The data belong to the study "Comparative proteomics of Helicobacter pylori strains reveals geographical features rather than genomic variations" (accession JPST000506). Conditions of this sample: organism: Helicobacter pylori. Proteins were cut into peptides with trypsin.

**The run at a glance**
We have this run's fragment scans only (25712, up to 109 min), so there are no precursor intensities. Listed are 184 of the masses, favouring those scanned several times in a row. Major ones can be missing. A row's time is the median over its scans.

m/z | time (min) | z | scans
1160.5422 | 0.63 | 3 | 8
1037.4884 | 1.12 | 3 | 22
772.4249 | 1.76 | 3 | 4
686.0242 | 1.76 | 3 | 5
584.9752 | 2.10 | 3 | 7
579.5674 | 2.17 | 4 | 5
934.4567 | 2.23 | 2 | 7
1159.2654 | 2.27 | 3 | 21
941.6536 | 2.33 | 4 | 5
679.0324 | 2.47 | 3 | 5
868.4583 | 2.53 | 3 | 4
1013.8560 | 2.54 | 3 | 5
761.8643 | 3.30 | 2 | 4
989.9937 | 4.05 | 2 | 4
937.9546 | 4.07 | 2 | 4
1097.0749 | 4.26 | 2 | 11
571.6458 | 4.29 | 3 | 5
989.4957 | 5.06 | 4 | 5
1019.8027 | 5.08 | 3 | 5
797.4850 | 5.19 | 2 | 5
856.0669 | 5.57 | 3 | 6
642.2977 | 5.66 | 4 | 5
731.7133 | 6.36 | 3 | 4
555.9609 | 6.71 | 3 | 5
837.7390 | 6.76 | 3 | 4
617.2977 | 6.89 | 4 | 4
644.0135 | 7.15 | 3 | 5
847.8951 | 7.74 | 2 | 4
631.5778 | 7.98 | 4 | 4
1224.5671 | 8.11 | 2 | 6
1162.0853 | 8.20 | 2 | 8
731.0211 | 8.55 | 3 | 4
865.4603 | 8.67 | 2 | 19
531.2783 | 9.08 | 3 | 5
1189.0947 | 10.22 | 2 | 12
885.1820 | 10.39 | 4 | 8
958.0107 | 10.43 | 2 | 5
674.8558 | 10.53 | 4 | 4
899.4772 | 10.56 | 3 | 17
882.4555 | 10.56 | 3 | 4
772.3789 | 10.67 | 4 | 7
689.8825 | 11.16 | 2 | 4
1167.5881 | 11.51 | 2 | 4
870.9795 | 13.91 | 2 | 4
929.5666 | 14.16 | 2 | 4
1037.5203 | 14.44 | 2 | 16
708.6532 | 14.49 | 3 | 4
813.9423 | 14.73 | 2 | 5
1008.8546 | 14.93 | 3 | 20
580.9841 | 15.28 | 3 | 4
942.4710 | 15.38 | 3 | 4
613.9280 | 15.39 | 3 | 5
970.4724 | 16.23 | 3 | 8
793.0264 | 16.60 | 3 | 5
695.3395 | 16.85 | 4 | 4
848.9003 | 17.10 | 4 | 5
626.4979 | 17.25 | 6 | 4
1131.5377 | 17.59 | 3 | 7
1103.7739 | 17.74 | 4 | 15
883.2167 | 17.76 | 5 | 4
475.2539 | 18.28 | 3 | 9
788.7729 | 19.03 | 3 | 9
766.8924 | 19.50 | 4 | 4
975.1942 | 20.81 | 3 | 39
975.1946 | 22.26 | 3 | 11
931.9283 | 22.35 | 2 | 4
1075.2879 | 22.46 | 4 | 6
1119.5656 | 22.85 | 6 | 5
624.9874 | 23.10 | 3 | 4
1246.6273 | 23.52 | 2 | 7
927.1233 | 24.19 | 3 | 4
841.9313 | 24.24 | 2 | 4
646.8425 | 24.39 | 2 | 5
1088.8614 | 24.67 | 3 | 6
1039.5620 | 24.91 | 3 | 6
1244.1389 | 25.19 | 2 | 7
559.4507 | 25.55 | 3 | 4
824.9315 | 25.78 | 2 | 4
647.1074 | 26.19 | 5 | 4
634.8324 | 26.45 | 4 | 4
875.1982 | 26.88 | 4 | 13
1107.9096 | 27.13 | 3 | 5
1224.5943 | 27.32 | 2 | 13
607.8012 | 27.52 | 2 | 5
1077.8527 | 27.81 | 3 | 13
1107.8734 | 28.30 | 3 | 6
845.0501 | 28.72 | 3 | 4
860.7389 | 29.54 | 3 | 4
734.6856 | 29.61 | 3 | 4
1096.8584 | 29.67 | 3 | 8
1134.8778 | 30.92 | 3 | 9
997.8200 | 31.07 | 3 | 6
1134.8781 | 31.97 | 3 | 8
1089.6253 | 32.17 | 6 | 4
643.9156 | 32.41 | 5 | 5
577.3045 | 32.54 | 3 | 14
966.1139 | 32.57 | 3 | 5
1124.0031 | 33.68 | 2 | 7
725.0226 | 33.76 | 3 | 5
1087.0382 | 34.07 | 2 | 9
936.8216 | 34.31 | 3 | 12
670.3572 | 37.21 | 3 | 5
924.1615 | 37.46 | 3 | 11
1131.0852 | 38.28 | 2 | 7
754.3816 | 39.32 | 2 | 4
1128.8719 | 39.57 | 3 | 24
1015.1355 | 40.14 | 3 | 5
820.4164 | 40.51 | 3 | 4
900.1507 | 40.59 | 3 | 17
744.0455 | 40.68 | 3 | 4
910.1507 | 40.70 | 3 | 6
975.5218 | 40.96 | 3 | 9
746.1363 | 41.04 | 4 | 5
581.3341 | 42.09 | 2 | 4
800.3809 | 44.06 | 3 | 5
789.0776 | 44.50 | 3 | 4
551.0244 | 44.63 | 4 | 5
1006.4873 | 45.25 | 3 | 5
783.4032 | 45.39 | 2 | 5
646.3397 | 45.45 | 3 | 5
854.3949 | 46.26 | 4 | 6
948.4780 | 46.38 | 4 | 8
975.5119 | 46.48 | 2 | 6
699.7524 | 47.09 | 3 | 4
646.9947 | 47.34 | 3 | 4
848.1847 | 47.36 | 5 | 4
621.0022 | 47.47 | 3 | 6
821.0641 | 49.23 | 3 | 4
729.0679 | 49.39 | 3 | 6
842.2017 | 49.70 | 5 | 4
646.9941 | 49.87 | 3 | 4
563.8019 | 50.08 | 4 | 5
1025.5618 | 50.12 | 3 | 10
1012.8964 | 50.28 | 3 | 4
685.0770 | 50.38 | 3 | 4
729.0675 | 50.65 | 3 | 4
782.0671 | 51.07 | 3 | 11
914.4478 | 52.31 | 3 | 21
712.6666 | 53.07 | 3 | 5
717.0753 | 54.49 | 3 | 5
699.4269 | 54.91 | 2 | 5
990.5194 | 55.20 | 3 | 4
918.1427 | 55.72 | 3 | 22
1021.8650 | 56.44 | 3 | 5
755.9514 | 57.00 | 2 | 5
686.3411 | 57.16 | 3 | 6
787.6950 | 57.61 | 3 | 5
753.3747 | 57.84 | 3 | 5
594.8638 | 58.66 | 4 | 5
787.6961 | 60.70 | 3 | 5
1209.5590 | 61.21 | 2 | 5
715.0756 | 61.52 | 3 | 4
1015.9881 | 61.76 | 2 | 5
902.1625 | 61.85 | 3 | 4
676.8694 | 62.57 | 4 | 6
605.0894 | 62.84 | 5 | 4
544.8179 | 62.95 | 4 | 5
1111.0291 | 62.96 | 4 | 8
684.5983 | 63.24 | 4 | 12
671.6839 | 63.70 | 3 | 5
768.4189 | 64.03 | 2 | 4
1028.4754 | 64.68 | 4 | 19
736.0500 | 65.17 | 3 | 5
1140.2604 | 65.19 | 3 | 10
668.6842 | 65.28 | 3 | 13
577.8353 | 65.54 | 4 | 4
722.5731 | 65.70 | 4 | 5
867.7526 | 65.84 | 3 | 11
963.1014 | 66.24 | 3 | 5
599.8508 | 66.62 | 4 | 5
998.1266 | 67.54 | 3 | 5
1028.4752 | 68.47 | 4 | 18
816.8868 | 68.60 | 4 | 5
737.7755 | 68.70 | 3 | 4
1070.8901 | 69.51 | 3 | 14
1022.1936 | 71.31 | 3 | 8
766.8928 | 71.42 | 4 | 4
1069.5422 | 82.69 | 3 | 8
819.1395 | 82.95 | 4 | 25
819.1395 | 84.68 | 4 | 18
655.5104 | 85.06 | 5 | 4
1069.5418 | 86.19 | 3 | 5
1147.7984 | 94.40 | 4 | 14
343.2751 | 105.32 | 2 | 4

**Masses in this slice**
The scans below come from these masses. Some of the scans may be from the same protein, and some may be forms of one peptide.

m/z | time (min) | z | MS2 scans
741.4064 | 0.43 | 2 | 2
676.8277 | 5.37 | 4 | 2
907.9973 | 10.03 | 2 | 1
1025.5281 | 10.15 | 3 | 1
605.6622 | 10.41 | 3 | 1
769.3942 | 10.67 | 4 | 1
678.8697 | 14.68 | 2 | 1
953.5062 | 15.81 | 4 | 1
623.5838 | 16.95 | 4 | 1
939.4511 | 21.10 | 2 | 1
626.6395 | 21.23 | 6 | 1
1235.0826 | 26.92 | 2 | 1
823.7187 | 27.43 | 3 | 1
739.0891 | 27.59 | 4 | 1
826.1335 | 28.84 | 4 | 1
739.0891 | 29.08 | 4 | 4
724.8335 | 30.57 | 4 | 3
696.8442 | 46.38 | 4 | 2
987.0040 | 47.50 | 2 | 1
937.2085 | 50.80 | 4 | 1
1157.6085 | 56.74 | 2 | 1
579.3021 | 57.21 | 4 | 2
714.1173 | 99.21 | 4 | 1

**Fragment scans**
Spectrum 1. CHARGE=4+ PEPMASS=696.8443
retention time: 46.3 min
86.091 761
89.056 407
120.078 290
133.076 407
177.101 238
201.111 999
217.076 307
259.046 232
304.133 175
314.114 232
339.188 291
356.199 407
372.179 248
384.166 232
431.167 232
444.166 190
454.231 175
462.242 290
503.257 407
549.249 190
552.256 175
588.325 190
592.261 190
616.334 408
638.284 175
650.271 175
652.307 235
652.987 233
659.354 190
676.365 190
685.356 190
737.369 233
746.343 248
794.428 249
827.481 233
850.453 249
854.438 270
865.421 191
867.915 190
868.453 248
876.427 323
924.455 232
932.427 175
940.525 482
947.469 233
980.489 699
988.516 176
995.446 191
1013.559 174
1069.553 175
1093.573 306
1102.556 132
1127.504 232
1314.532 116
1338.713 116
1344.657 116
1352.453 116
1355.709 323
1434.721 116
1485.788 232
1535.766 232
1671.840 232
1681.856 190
Annotated peaks: no ion series assigned
Leading candidate: unidentified

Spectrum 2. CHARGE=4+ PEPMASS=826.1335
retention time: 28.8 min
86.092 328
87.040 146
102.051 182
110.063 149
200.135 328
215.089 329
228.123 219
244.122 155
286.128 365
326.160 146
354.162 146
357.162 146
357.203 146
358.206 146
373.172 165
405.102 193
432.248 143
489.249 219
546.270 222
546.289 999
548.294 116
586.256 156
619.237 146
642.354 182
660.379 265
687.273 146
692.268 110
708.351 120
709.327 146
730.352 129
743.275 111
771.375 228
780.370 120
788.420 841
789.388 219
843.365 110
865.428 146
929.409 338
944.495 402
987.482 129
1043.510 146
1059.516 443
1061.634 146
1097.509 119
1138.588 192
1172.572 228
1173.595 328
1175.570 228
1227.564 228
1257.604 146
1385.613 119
Annotated peaks:
- y6, 546.289
- y8, 788.420
- y11, 1059.516
- y10, 944.495
- imm L/I, 86.092
- a2, 200.135
- y8-NH3, 771.375
- y12, 1172.572
- b2, 228.123
- int C[Carbamidomethyl]ED, 405.102
- imm E, 102.051
- y7-NH3, 642.354
- b3, 357.162
- y3-NH3, 358.206
- y4, 432.248
Leading candidate: NIEC[Carbamidomethyl]EDIEEIEAHAYDVVLN[Deamidated]GVELGGGSIR [tentative, 60%]
From: Aspartate--tRNA(Asp/Asn) ligase (aspS, A0A7K1P144), if the peptide is right

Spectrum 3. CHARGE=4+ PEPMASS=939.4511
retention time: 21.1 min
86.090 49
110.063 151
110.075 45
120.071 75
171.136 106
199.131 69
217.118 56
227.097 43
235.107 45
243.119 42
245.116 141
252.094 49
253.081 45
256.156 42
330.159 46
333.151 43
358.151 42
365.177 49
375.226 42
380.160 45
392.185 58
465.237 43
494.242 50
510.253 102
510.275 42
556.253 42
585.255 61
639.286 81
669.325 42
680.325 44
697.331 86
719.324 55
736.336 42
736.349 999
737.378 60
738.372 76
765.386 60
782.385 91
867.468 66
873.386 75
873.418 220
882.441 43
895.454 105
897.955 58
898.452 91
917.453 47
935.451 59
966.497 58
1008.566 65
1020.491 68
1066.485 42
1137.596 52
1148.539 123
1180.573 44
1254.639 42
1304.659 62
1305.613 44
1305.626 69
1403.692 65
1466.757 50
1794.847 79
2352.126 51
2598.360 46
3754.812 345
Annotated peaks:
- y6, 736.349
- prec, 3754.812
- y7, 873.418
- y2-NH3, 245.116
- y9, 1148.539
- y15 2+ M+1, 898.452
- y5, 639.286
- y15, 1794.847
- y8, 1020.491
- y12, 1403.692
- y11, 1304.659
- y15 2+, 897.955
- y16 2+, 966.497
- y6-NH3, 719.324
- b21, 2352.126
- b14, 1466.757
- b3, 256.156
- y4, 510.275
- b23 2+, 1254.639
Leading candidate: VVGFGSNHLIEAIELEDHPFFVGVQFHPEFTSR [good, 90%]
From: CTP synthase (pyrG, O25116)

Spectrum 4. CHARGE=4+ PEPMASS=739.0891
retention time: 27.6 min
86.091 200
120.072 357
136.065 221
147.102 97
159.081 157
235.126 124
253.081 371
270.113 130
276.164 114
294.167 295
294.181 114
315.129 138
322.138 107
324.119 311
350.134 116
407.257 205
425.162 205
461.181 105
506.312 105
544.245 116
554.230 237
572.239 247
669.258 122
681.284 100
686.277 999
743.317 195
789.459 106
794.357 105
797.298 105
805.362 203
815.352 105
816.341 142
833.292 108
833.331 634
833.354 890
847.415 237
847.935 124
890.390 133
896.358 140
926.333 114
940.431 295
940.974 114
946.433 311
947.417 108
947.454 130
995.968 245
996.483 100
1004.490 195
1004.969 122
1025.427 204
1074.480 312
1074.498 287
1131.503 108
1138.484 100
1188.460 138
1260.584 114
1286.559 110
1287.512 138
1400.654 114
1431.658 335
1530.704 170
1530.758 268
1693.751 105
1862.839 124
Annotated peaks:
- b6, 686.277
- b7, 833.354
- b2, 253.081
- y11, 1431.658
- b3, 324.119
- b8, 946.433
- y14 2+, 940.431
- b9, 1074.498
- y12, 1530.758
- b5, 572.239
- y15-NH3 2+, 995.968
- b5-H2O, 554.230
- y13 2+, 847.415
- y3, 407.257
- b4, 425.162
- b13 2+, 805.362
- y15 2+, 1004.490
- b7-NH3, 816.341
- y14-NH3, 1862.839
- b6-NH3, 669.258
- a5, 544.245
- b10, 1260.584
- y2-H2O, 276.164
- y2, 294.181
- y4, 506.312
- b7-H2O, 815.352
- y13, 1693.751
- y15-NH3 2+ M+1, 996.483
Leading candidate: DHATFNFLQWYVSEQH[Carbamidomethyl]EEEVLFK [tentative, 40%]; DHATFNFLQWYVSEQHEEE[Carbamidomethyl]VLFK [speculative, 10%]; DHATFNFLQWYVSEQHE[Carbamidomethyl]EEVLFK [speculative, 10%]; DHATFNFLQWYVSEQHEE[Carbamidomethyl]EVLFK [speculative, 10%]
From: Bacterial non-heme ferritin (ftnA, P52093), if the peptide is right

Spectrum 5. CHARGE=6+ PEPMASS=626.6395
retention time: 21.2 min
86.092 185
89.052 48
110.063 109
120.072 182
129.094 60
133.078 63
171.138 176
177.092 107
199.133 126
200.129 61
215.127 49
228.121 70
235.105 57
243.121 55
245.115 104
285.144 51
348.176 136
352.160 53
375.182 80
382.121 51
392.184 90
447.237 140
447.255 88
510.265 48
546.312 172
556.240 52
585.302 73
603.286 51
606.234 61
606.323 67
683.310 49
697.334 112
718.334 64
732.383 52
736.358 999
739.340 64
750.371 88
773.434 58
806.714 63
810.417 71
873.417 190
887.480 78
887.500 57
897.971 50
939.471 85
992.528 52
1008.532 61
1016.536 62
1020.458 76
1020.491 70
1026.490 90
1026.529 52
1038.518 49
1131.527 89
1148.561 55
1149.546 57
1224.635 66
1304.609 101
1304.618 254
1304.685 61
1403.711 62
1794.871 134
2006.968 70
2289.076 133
The same neutral mass as scan 3, in a different charge state and at about the same time. The peaks in common include that scan's y4, y6, y7, y8, y9, y12, y15 and y15 2+.
Annotated peaks:
- y6, 736.358
- y11, 1304.618
- y7, 873.417
- b9-H2O 2+, 447.237
- y15, 1794.871
- y19, 2289.076
- y2-NH3, 245.115
- b30 3+, 1131.527
- prec 4+, 939.471
- y8, 1020.491
- b12, 1224.635
- y6-H2O, 718.334
- y20 3+, 806.714
- y12, 1403.711
- y9 M+1, 1149.546
- y9, 1148.561
- y15 2+, 897.971
- y4, 510.265
Leading candidate: VVGFGSNHLIEAIELEDHPFFVGVQFHPEFTSR [good, 90%]
From: CTP synthase (pyrG, O25116)

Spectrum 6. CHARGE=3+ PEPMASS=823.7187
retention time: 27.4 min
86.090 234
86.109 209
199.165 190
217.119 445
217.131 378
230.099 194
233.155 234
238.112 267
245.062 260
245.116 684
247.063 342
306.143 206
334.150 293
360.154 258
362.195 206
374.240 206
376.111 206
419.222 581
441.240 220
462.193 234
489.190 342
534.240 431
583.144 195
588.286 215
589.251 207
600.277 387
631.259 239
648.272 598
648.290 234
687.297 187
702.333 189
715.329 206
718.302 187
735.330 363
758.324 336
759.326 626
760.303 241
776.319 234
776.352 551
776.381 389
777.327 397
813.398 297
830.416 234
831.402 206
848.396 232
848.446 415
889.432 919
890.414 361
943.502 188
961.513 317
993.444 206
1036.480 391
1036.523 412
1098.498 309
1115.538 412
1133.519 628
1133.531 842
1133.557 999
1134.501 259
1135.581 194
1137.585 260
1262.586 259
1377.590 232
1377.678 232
Annotated peaks:
- y10, 1133.557
- y8, 889.432
- y7-NH3, 759.326
- y4, 419.222
- y7, 776.352
- y5, 534.240
- b7, 848.446
- y9, 1036.523
- y10-H2O, 1115.538
- b6, 735.330
- int DEPF, 489.190
- y7-H2O, 758.324
- b8, 961.513
- y18 2+, 1098.498
- int WF, 334.150
- y11, 1262.586
- int LMD, 360.154
- y6-NH3, 631.259
- y6, 648.290
- b7-H2O, 830.416
- y12, 1377.590
- b5, 588.286
- int FIL, 374.240
- y3, 362.195
- int MDE, 376.111
- int PFIQND, 715.329
- b7-NH3, 831.402
- b8-H2O, 943.502
- b6-NH3, 718.302
Leading candidate: ATTQWFILMDEPFIQNDGSQK [firm, 99%]
From: Isoleucine--tRNA ligase (ileS, P56456)

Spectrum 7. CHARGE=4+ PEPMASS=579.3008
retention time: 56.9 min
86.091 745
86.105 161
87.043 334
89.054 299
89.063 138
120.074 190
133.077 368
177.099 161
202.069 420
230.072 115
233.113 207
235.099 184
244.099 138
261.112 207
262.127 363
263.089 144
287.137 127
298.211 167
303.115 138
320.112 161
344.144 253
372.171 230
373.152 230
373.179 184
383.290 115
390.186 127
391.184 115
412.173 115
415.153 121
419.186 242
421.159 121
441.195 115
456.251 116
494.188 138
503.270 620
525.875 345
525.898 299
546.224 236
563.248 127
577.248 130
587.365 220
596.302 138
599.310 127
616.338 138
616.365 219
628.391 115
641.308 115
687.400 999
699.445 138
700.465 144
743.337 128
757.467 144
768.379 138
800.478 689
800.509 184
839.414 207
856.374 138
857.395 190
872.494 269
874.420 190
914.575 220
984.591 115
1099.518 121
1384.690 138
Annotated peaks:
- y6, 687.400
- y7, 800.478
- y4, 503.270
- y2, 262.127
- b5-NH3, 546.224
- y3-H2O, 372.171
- y5, 616.365
- b8-NH3, 857.395
- b8, 874.420
- y3-NH3, 373.179
- int ALL, 298.211
- b3, 303.115
- b13-NH3, 1384.690
- b7-H2O, 743.337
- y3, 390.186
- b5, 563.248
- y5-NH3, 599.310
- int NDNA, 415.153
- y9, 984.591
Leading candidate: SNTPYPTLLNDNALLALLQDK [good, 90%]
From: Menaquinone biosynthesis decarboxylase (HK440_05885, A0AAE7AT75)

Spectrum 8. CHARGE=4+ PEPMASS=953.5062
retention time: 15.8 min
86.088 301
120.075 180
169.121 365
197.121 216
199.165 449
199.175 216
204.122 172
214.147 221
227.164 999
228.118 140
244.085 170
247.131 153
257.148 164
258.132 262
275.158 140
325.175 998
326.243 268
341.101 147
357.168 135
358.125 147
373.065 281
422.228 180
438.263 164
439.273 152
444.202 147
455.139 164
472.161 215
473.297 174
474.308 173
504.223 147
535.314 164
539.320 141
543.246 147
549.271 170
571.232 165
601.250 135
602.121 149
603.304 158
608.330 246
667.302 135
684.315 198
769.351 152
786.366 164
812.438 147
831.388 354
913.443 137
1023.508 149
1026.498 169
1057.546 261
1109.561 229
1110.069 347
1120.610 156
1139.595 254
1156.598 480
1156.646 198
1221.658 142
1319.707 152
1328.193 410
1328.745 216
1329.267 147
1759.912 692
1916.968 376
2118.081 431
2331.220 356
Annotated peaks:
- b2, 227.164
- b31-H2O 2+, 1759.912
- y23 2+, 1328.193
- y16, 1916.968
- y20, 2331.220
- y19 2+ M+1, 1110.069
- b3, 326.243
- y2-NH3, 258.132
- b9, 1057.546
- b10-NH3, 1139.595
- y19 2+, 1109.561
- a2, 199.175
- b10, 1156.646
- y3, 422.228
- b4, 473.297
- int PVQL, 438.263
- y4, 535.314
- y9, 1120.610
- y7 2+, 439.273
- y23-NH3 2+, 1319.707
- int NEN, 358.125
- b7-NH3, 812.438
- y21-NH3 2+, 1221.658
- int PVQLT, 539.320
- y2, 275.158
- int LNE, 357.168
Leading candidate: LIVFLNENNVPVQLTSISAPEHKFE[Carbamidomethyl]GLTQIFQK [speculative, 20%]; LIVFLNENNVPVQLTSISAPEH[Carbamidomethyl]KFEGLTQIFQK [speculative, 10%]
From: Bacterial non-heme ferritin (ftnA, P52093), if the peptide is right

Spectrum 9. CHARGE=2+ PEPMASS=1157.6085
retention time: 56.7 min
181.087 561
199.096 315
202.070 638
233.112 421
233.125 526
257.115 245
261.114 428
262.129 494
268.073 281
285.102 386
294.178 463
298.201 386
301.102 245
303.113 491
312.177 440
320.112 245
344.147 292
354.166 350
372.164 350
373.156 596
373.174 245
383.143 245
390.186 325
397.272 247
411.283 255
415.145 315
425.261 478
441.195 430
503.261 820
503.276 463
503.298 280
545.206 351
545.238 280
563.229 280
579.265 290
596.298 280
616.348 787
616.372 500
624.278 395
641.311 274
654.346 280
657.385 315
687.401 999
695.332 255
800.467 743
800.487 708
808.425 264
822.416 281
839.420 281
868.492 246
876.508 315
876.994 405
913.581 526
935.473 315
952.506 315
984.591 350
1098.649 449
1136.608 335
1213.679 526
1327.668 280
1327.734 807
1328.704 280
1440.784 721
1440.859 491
Same neutral mass as scan 7, at another charge and at about the same time. Shared peaks include that scan's y2, y3, y4, y5, y6, y7 and y9.
Annotated peaks:
- y6, 687.401
- y12, 1327.734
- y13, 1440.784
- y7, 800.487
- y8, 913.581
- y11, 1213.679
- y5, 616.372
- y2, 262.129
- y4, 503.276
- y10, 1098.649
- y9, 984.591
- y3, 390.186
- y16 2+, 876.508
- b5-H2O, 545.238
- b5, 563.229
- int PTLLND, 654.346
- y3-NH3, 373.174
- b4-NH3, 383.143
Leading candidate: SNTPYPTLLNDNALLALLQDK [firm, 99%]
From: Menaquinone biosynthesis decarboxylase (HK440_05885, A0AAE7AT75)

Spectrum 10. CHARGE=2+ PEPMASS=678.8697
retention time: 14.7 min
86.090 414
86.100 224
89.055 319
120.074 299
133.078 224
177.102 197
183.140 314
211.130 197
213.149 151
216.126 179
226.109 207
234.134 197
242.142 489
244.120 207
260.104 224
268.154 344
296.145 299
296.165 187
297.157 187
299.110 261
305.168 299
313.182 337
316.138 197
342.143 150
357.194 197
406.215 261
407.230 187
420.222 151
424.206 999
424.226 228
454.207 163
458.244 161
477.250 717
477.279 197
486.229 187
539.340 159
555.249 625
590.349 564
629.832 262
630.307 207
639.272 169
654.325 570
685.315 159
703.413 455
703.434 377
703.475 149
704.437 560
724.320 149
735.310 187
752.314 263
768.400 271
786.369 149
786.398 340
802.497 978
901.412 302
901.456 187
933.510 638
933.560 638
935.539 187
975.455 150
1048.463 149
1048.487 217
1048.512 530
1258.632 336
Annotated peaks:
- y8, 802.497
- b9-H2O, 933.510
- y9, 933.560
- b5, 555.249
- b6, 654.325
- y6, 590.349
- y7, 703.434
- int AIQ, 313.182
- y4, 406.215
- b4, 424.226
- y5, 477.279
- b3, 296.165
- y2-H2O, 216.126
Leading candidate: [Gln->pyro-Glu]-QAIQMVLLATASK [firm, 99%]
From: Isoleucine--tRNA ligase (ileS, P56456)

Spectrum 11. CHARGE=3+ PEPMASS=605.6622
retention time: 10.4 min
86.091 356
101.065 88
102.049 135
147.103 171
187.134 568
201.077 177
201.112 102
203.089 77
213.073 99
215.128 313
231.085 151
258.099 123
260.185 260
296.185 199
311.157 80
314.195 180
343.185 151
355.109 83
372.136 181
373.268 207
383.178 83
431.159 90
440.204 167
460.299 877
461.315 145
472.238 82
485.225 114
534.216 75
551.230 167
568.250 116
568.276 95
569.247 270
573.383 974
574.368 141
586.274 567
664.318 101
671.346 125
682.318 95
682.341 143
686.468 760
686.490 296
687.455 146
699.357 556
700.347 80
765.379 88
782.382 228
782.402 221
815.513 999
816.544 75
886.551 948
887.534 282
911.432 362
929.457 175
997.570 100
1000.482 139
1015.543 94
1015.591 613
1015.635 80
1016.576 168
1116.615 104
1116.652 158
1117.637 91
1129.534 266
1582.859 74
Annotated peaks:
- y7, 815.513
- y5, 573.383
- y8, 886.551
- y4, 460.299
- y9, 1015.591
- b5, 586.274
- b6, 699.357
- b8-H2O, 911.432
- b2, 215.128
- y6, 686.490
- b5-NH3, 569.247
- b10, 1129.534
- y2, 260.185
- b7-H2O, 782.402
- y3, 373.268
- b8, 929.457
- y10, 1116.652
- b3, 343.185
- b6-NH3, 682.341
- b9, 1000.482
- int LQEN, 485.225
- y9-H2O, 997.570
- b5-H2O, 568.276
- y10 M+1, 1117.637
- b4, 472.238
- y14-H2O, 1582.859
Leading candidate: TLQENITEAELLSLIK [firm, 99%]
From: Bifunctional protein FolD (folD, A0ABD6HI99)

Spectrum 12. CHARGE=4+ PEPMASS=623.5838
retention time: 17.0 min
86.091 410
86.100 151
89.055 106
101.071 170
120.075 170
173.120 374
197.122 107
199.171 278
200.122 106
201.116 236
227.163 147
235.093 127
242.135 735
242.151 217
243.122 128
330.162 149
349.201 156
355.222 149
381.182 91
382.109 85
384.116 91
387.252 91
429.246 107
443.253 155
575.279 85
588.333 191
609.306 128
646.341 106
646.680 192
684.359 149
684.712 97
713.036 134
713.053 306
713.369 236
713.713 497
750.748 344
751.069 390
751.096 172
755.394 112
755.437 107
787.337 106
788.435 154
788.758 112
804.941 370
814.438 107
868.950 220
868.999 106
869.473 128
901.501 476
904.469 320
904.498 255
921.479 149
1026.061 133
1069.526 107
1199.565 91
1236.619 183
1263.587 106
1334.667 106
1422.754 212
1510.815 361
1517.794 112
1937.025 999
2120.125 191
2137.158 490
Annotated peaks:
- y17, 1937.025
- y19, 2137.158
- y8, 901.501
- y20 3+ M+1, 751.069
- y14 2+, 804.941
- y20 3+, 750.748
- y19 3+, 713.053
- y16 2+, 904.498
- y15 2+, 868.950
- b3, 242.151
- y12, 1422.754
- y17 3+ M+1, 646.680
- y5, 588.333
- y19-NH3, 2120.125
- a2, 101.071
- int ISLE, 443.253
- y21 3+, 788.435
- int SLE, 330.162
- b4, 355.222
- y13 2+, 755.394
- y21 3+ M+1, 788.758
- y11 3+, 429.246
- b8, 755.437
- y17 3+, 646.341
Leading candidate: GALISLEAQVSHRLDALENSVIR [firm, 99%]
From: Cupin domain-containing protein (BCM300_00946, A0A1W0VMM1)

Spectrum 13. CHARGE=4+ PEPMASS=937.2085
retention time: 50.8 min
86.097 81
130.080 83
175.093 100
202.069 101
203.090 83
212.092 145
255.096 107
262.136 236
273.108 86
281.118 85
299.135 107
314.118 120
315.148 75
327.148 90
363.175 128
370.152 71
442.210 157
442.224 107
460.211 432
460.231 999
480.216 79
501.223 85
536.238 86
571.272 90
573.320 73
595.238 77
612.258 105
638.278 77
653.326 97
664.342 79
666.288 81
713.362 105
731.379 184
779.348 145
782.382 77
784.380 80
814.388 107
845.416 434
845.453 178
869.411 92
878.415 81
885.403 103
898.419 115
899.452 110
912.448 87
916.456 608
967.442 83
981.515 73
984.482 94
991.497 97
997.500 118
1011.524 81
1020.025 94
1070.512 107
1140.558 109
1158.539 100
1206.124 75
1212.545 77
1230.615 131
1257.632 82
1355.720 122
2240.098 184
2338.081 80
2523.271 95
Annotated peaks:
- y4, 460.231
- y2, 262.136
- y3, 363.175
- b12-H2O, 1140.558
- y20-H2O 2+, 1070.512
- int PNS, 299.135
- b8, 814.388
- y4-H2O, 442.224
- b9, 885.403
- b12, 1158.539
- b10, 984.482
- int PNS-H2O, 281.118
- b5, 501.223
- b10-NH3, 967.442
- imm L/I, 86.097
- y13-NH3 2+, 664.342
- b13-NH3, 1212.545
- y5, 573.320
Leading candidate: TTPNSANQAVSSALSSAVGMWQVIASNLANNSLPTDK at M+1 [tentative, 55%]; TTPNSANQAVSSALSSAVGMWQVIASNLAN[Deamidated]NSLPTDK [speculative, 10%]; TTPNSANQAVSSALSSAVGMWQVIASNLANN[Deamidated]SLPTDK [speculative, 10%]; TTPNSANQAVSSALSSAVGMWQVIASN[Deamidated]LANNSLPTDK [speculative, 5%]
From: a variant or close relative of Outer membrane protein (F7218_00640, A0A7K1NYW6)

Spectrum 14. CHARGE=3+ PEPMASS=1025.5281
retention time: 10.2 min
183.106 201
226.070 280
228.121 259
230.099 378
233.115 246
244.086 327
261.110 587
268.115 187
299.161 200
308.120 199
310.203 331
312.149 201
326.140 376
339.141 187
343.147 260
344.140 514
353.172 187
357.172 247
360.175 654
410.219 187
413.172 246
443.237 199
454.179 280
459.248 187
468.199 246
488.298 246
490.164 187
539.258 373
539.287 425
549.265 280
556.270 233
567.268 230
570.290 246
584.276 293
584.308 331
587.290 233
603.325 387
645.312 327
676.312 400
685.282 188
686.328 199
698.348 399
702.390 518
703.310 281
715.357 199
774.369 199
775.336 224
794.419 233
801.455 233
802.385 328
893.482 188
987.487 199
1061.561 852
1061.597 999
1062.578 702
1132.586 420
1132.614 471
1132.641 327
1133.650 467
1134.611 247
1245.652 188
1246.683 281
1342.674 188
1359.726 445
Annotated peaks:
- y9, 1061.597
- y6, 702.390
- int VDE, 344.140
- y10, 1132.614
- y12, 1359.726
- y20-NH3 2+, 1132.586
- y5, 603.325
- int VPI, 310.203
- b6, 584.308
- int PYVVDE, 703.310
- int LNE, 357.172
- b5-NH3, 468.199
- y4, 488.298
- b8, 794.419
- y7, 801.455
- b6-NH3, 567.268
- int ALN, 299.161
- int PIVYNQ, 715.357
- b9, 893.482
- y11, 1245.652
- y12-NH3, 1342.674
- int PYVV, 459.248
Leading candidate: GALNEVPIVYNQTSTQNIAPYVVDEVLK [good, 90%]
From: Penicillin binding protein (PBP1, Q8L105)

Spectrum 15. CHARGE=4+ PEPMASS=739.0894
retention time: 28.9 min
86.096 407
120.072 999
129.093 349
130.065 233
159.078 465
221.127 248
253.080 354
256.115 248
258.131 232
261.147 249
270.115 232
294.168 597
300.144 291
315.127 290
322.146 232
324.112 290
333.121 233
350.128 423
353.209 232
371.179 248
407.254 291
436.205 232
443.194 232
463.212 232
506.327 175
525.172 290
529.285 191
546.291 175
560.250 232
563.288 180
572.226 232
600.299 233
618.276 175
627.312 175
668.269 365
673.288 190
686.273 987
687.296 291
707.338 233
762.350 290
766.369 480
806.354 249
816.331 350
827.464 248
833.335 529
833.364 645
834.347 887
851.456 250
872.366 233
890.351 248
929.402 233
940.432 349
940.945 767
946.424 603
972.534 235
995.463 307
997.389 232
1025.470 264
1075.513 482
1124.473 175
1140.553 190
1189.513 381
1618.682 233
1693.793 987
Annotated peaks:
- b6, 686.273
- y13, 1693.793
- y14 2+ M+1, 940.945
- b7, 833.364
- b8, 946.424
- y2, 294.168
- imm L/I, 86.096
- b6-H2O, 668.269
- b2, 253.080
- b7-NH3, 816.331
- y14 2+, 940.432
- y15-H2O 2+, 995.463
- y3, 407.254
- y11-H2O 2+, 707.338
- b8-NH3, 929.402
- b5, 572.226
- y4, 506.327
- y14 3+, 627.312
Leading candidate: DHATFNFLQWYVSEQH[Carbamidomethyl]EEEVLFK [speculative, 20%]; DHATFNFLQWYVSE[Carbamidomethyl]QHEEEVLFK [speculative, 5%]
From: Bacterial non-heme ferritin (ftnA, P52093), if the peptide is right

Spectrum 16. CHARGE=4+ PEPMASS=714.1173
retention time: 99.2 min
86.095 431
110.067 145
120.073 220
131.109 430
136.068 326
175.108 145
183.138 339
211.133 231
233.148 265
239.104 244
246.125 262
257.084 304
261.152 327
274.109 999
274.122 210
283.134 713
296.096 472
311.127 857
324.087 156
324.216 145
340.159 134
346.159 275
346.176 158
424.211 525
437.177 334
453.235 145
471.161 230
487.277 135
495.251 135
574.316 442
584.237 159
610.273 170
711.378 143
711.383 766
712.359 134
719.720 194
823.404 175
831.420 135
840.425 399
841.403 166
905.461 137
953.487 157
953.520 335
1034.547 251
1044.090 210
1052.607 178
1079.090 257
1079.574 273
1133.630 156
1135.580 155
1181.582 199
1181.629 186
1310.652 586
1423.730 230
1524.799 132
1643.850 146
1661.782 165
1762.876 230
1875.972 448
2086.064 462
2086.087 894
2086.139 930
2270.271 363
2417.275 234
Annotated peaks:
- y18, 2086.139
- y6, 711.383
- y11, 1310.652
- y16, 1875.972
- y5, 574.316
- imm L/I, 86.095
- y7, 840.425
- y20, 2270.271
- y8, 953.520
- b3, 437.177
- a2, 246.125
- y19 2+, 1079.090
- y9-H2O, 1034.547
- y21, 2417.275
- int C[Carbamidomethyl]YF, 471.161
- y12, 1423.730
- y15, 1762.876
- b2, 274.122
- y19 3+, 719.720
- y10, 1181.629
- y9, 1052.607
- y7-NH3, 823.404
- y14, 1661.782
- b4, 584.237
- y20 2+, 1135.580
- y14-H2O, 1643.850
- int LTHT, 453.235
- y4, 487.277
- int YFLA, 495.251
- y14 2+, 831.420
- int THT, 340.159
- y12 2+, 712.359
- y13, 1524.799
Leading candidate: LC[Carbamidomethyl]YFLAPILTHTIEEVLEHSQALR [firm, 99%]
From: Isoleucine--tRNA ligase (ileS, P56456)

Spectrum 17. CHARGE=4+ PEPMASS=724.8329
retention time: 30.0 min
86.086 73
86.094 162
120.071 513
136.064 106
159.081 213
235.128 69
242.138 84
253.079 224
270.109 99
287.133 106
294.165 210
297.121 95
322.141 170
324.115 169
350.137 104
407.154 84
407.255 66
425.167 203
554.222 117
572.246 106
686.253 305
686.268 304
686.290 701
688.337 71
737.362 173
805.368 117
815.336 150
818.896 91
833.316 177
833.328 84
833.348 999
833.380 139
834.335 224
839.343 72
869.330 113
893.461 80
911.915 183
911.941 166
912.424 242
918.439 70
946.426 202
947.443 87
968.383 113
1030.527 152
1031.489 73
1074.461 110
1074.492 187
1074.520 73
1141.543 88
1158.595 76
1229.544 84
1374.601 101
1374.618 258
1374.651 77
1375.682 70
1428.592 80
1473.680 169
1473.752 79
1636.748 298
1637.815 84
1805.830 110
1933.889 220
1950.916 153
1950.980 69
Annotated peaks:
- b7, 833.348
- b6, 686.290
- y13, 1636.748
- y15-NH3, 1933.889
- b4, 425.167
- b8, 946.426
- b9, 1074.492
- y12 2+, 737.362
- y14 2+, 911.941
- imm L/I, 86.094
- y15, 1950.916
- y8, 1030.527
- b7-H2O, 815.336
- b5-H2O, 554.222
- b13 2+, 805.368
- y14-NH3, 1805.830
- b5, 572.246
- y13 2+, 818.896
- y9-NH3, 1141.543
- b8 M+1, 947.443
- b4-H2O, 407.154
- y7, 893.461
- y12, 1473.752
- y11, 1374.651
- y9, 1158.595
- a8, 918.439
- b22 2+, 1375.682
- y3, 407.255
Leading candidate: DHATFNFLQWYVSEQHEEEVLFK [firm, 99%]
From: Bacterial non-heme ferritin (ftnA, P52093)

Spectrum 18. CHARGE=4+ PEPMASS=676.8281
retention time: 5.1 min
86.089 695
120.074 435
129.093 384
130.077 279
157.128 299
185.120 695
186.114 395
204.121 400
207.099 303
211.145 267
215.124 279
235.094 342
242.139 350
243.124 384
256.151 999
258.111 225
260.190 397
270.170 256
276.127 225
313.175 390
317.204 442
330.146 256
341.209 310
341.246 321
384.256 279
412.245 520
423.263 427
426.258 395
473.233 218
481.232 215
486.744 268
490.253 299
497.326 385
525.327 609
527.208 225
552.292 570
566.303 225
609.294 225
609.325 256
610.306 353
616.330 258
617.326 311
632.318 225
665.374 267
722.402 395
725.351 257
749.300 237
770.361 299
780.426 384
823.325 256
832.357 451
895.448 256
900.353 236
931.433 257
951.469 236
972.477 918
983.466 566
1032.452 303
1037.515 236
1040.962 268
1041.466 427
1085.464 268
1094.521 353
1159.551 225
Annotated peaks: no ion series assigned
Leading candidate: no confident match

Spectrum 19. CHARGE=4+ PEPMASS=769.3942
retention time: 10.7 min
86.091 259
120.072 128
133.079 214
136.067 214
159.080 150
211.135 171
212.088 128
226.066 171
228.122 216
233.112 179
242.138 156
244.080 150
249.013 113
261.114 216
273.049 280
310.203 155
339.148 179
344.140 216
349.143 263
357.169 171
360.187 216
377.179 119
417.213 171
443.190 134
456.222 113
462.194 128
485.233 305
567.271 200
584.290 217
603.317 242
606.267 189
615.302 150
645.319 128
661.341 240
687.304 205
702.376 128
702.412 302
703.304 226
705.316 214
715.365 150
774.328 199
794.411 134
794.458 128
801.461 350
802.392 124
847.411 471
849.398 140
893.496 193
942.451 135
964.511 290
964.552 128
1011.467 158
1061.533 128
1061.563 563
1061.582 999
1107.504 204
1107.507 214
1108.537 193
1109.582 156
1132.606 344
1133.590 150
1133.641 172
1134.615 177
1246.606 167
Same neutral mass as scan 14, in a different charge state. The peaks in common include that scan's b9, y5, y7, y9 and y10.
Annotated peaks:
- y9, 1061.582
- y7, 801.461
- y10, 1132.606
- b5, 485.233
- y6, 702.412
- y5, 603.317
- b6, 584.290
- int VDE, 344.140
- int PYV, 360.187
- b6-NH3, 567.271
- b9, 893.496
- int LNE, 357.169
- b3, 242.138
- int PIVYNQ, 715.365
- b8, 794.458
- y8, 964.552
- int VYN, 377.179
Leading candidate: GALNEVPIVYNQTSTQNIAPYVVDEVLK [good, 90%]
From: Penicillin binding protein (PBP1, Q8L105)

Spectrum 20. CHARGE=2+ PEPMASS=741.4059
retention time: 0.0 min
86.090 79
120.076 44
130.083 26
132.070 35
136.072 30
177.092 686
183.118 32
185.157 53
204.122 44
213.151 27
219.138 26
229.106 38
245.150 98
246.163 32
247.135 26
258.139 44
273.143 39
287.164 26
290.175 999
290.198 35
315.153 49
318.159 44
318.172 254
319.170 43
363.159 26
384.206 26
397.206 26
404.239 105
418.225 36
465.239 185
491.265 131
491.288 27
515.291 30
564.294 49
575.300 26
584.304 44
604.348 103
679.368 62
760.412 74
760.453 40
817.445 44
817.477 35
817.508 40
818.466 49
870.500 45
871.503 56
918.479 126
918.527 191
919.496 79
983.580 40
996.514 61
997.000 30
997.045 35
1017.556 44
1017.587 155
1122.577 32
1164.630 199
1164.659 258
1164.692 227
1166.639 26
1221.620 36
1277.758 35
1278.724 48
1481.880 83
Annotated peaks:
- y12, 1164.659
- b2, 318.172
- y10, 918.527
- b3, 465.239
- y11, 1017.587
- y4, 404.239
- y6, 604.348
- b12, 1278.724
- int VTG, 258.139
- b2 M+1, 319.170
- y8, 760.453
- a2, 290.198
- y9, 817.477
- y13, 1277.758
- y5, 491.288
- y1-NH3, 130.083
Leading candidate: [Carbamidomethyl]-FIFVTGGVLSSLGK [good, 85%]
From: CTP synthase (pyrG, O25116)

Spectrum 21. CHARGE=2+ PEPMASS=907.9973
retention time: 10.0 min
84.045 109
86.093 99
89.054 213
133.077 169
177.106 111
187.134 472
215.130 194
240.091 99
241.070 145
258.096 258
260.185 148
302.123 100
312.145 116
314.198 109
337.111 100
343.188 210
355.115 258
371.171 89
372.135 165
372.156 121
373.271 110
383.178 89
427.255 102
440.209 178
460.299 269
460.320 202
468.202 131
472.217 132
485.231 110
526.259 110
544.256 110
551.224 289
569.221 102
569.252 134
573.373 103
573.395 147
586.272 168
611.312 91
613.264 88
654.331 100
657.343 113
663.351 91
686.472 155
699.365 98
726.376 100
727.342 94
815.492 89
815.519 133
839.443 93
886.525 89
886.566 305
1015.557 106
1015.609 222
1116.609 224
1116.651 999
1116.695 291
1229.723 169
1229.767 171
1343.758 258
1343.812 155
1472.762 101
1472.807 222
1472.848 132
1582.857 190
The same neutral mass as scan 11, in a different charge state and at about the same time. Recurring here: that scan's b6, y2, y3, y5, y7, y8, y9 and y10.
Annotated peaks:
- y10, 1116.651
- y8, 886.566
- y12, 1343.758
- y9, 1015.609
- y13, 1472.807
- b3, 343.188
- y4, 460.320
- b2, 215.130
- y14-H2O, 1582.857
- y11, 1229.723
- b5, 586.272
- y6, 686.472
- y2, 260.185
- y5, 573.395
- b5-NH3, 569.252
- y7, 815.519
- y3, 373.271
- int LQEN, 485.231
- imm E-H2O, 84.045
- int AELL, 427.255
- imm L/I, 86.093
- b6, 699.365
Leading candidate: TLQENITEAELLSLIK [firm, 99%]
From: Bifunctional protein FolD (folD, A0ABD6HI99)

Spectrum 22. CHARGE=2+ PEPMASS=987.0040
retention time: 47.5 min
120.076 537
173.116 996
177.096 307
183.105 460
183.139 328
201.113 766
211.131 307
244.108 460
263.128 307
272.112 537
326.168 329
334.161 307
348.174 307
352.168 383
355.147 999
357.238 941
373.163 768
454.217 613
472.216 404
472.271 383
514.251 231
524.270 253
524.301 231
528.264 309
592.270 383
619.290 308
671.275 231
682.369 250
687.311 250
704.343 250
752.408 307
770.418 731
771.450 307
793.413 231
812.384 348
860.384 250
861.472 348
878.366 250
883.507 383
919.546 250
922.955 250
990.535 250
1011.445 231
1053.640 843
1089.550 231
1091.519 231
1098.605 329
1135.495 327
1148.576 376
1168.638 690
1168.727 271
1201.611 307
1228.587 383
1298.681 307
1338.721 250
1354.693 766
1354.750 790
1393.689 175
Annotated peaks: no ion series assigned
Leading candidate: no confident match

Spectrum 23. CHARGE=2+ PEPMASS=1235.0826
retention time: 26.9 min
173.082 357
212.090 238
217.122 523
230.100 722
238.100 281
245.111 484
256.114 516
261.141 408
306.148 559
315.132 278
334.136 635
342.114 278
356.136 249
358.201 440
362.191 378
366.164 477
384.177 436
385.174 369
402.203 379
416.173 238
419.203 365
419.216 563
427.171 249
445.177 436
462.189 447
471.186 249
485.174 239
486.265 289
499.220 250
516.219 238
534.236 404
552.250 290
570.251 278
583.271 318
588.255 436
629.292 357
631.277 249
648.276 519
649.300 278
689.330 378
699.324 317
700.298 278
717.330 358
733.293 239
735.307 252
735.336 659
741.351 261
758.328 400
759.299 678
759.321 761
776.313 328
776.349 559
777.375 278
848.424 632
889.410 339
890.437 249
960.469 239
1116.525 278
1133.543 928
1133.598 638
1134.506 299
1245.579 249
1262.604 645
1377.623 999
The same neutral mass as scan 6, at another charge. Shared peaks include that scan's b6, y3, y4, y5, y6, y7, y10 and y11.
Annotated peaks:
- y12, 1377.623
- y10, 1133.543
- y7-NH3, 759.321
- b6, 735.336
- y11, 1262.604
- b7, 848.424
- y4, 419.216
- y7, 776.349
- y6, 648.276
- b4-H2O, 384.177
- b5, 588.255
- y5, 534.236
- y7-H2O, 758.328
- b4, 402.203
- y3, 362.191
- y12 2+, 689.330
- b4-NH3, 385.174
- b6-H2O, 717.330
- y8, 889.410
- int PFIQ, 486.265
- b5-H2O, 570.251
- y10-NH3, 1116.525
- y11-NH3, 1245.579
- y6-NH3, 631.277
- y5-H2O, 516.219
Leading candidate: ATTQWFILMDEPFIQNDGSQK [firm, 99%]
From: Isoleucine--tRNA ligase (ileS, P56456)

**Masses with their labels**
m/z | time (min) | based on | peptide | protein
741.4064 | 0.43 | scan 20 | [Carbamidomethyl]-FIFVTGGVLSSLGK | pyrG
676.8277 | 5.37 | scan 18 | unassigned | -
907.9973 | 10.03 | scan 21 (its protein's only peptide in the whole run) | TLQENITEAELLSLIK | folD (rests on one peptide)
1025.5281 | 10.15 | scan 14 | GALNEVPIVYNQTSTQNIAPYVVDEVLK | PBP1
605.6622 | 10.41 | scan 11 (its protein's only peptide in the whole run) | TLQENITEAELLSLIK | folD (rests on one peptide)
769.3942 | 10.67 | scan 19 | GALNEVPIVYNQTSTQNIAPYVVDEVLK | PBP1
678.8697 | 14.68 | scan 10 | [Gln->pyro-Glu]-QAIQMVLLATASK | ileS
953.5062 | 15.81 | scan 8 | LIVFLNENNVPVQLTSISAPEHKFE[Carbamidomethyl]GLTQIFQK (only a guess) | ftnA, if the peptide is right
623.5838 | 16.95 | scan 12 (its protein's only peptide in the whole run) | GALISLEAQVSHRLDALENSVIR | Cupin domain-containing protein (A0A1W0VMM1) (rests on one peptide)
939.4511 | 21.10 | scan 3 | VVGFGSNHLIEAIELEDHPFFVGVQFHPEFTSR | pyrG
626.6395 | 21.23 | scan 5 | VVGFGSNHLIEAIELEDHPFFVGVQFHPEFTSR | pyrG
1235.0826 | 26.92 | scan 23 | ATTQWFILMDEPFIQNDGSQK | ileS
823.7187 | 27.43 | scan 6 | ATTQWFILMDEPFIQNDGSQK | ileS
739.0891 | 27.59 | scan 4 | DHATFNFLQWYVSEQH[Carbamidomethyl]EEEVLFK (only a guess) | ftnA, if the peptide is right
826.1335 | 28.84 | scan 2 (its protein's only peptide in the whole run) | NIEC[Carbamidomethyl]EDIEEIEAHAYDVVLN[Deamidated]GVELGGGSIR (uncertain) | aspS, if the peptide is right (rests on one peptide)
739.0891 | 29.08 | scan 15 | DHATFNFLQWYVSEQH[Carbamidomethyl]EEEVLFK (only a guess) | ftnA, if the peptide is right
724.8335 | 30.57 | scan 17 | DHATFNFLQWYVSEQHEEEVLFK | ftnA
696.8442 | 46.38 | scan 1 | unassigned | -
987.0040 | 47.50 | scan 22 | unassigned | -
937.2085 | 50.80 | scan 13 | TTPNSANQAVSSALSSAVGMWQVIASNLANNSLPTDK at M+1 (uncertain) | a variant or close relative of Outer membrane protein (A0A7K1NYW6)
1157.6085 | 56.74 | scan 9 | SNTPYPTLLNDNALLALLQDK | Menaquinone biosynthesis decarboxylase (A0AAE7AT75)
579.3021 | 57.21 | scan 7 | SNTPYPTLLNDNALLALLQDK | Menaquinone biosynthesis decarboxylase (A0AAE7AT75)
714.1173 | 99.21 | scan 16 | LC[Carbamidomethyl]YFLAPILTHTIEEVLEHSQALR | ileS

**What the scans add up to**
- Scans 3, 5 and 20: 2 peptides of CTP synthase (pyrG, O25116). These scans cover residues 6-19 and 487-519 of its 538 residues.
- Scans 6, 10, 16 and 23: 3 peptides of Isoleucine--tRNA ligase (ileS, P56456). These scans cover residues 412-432 and 753-789 of its 920 residues.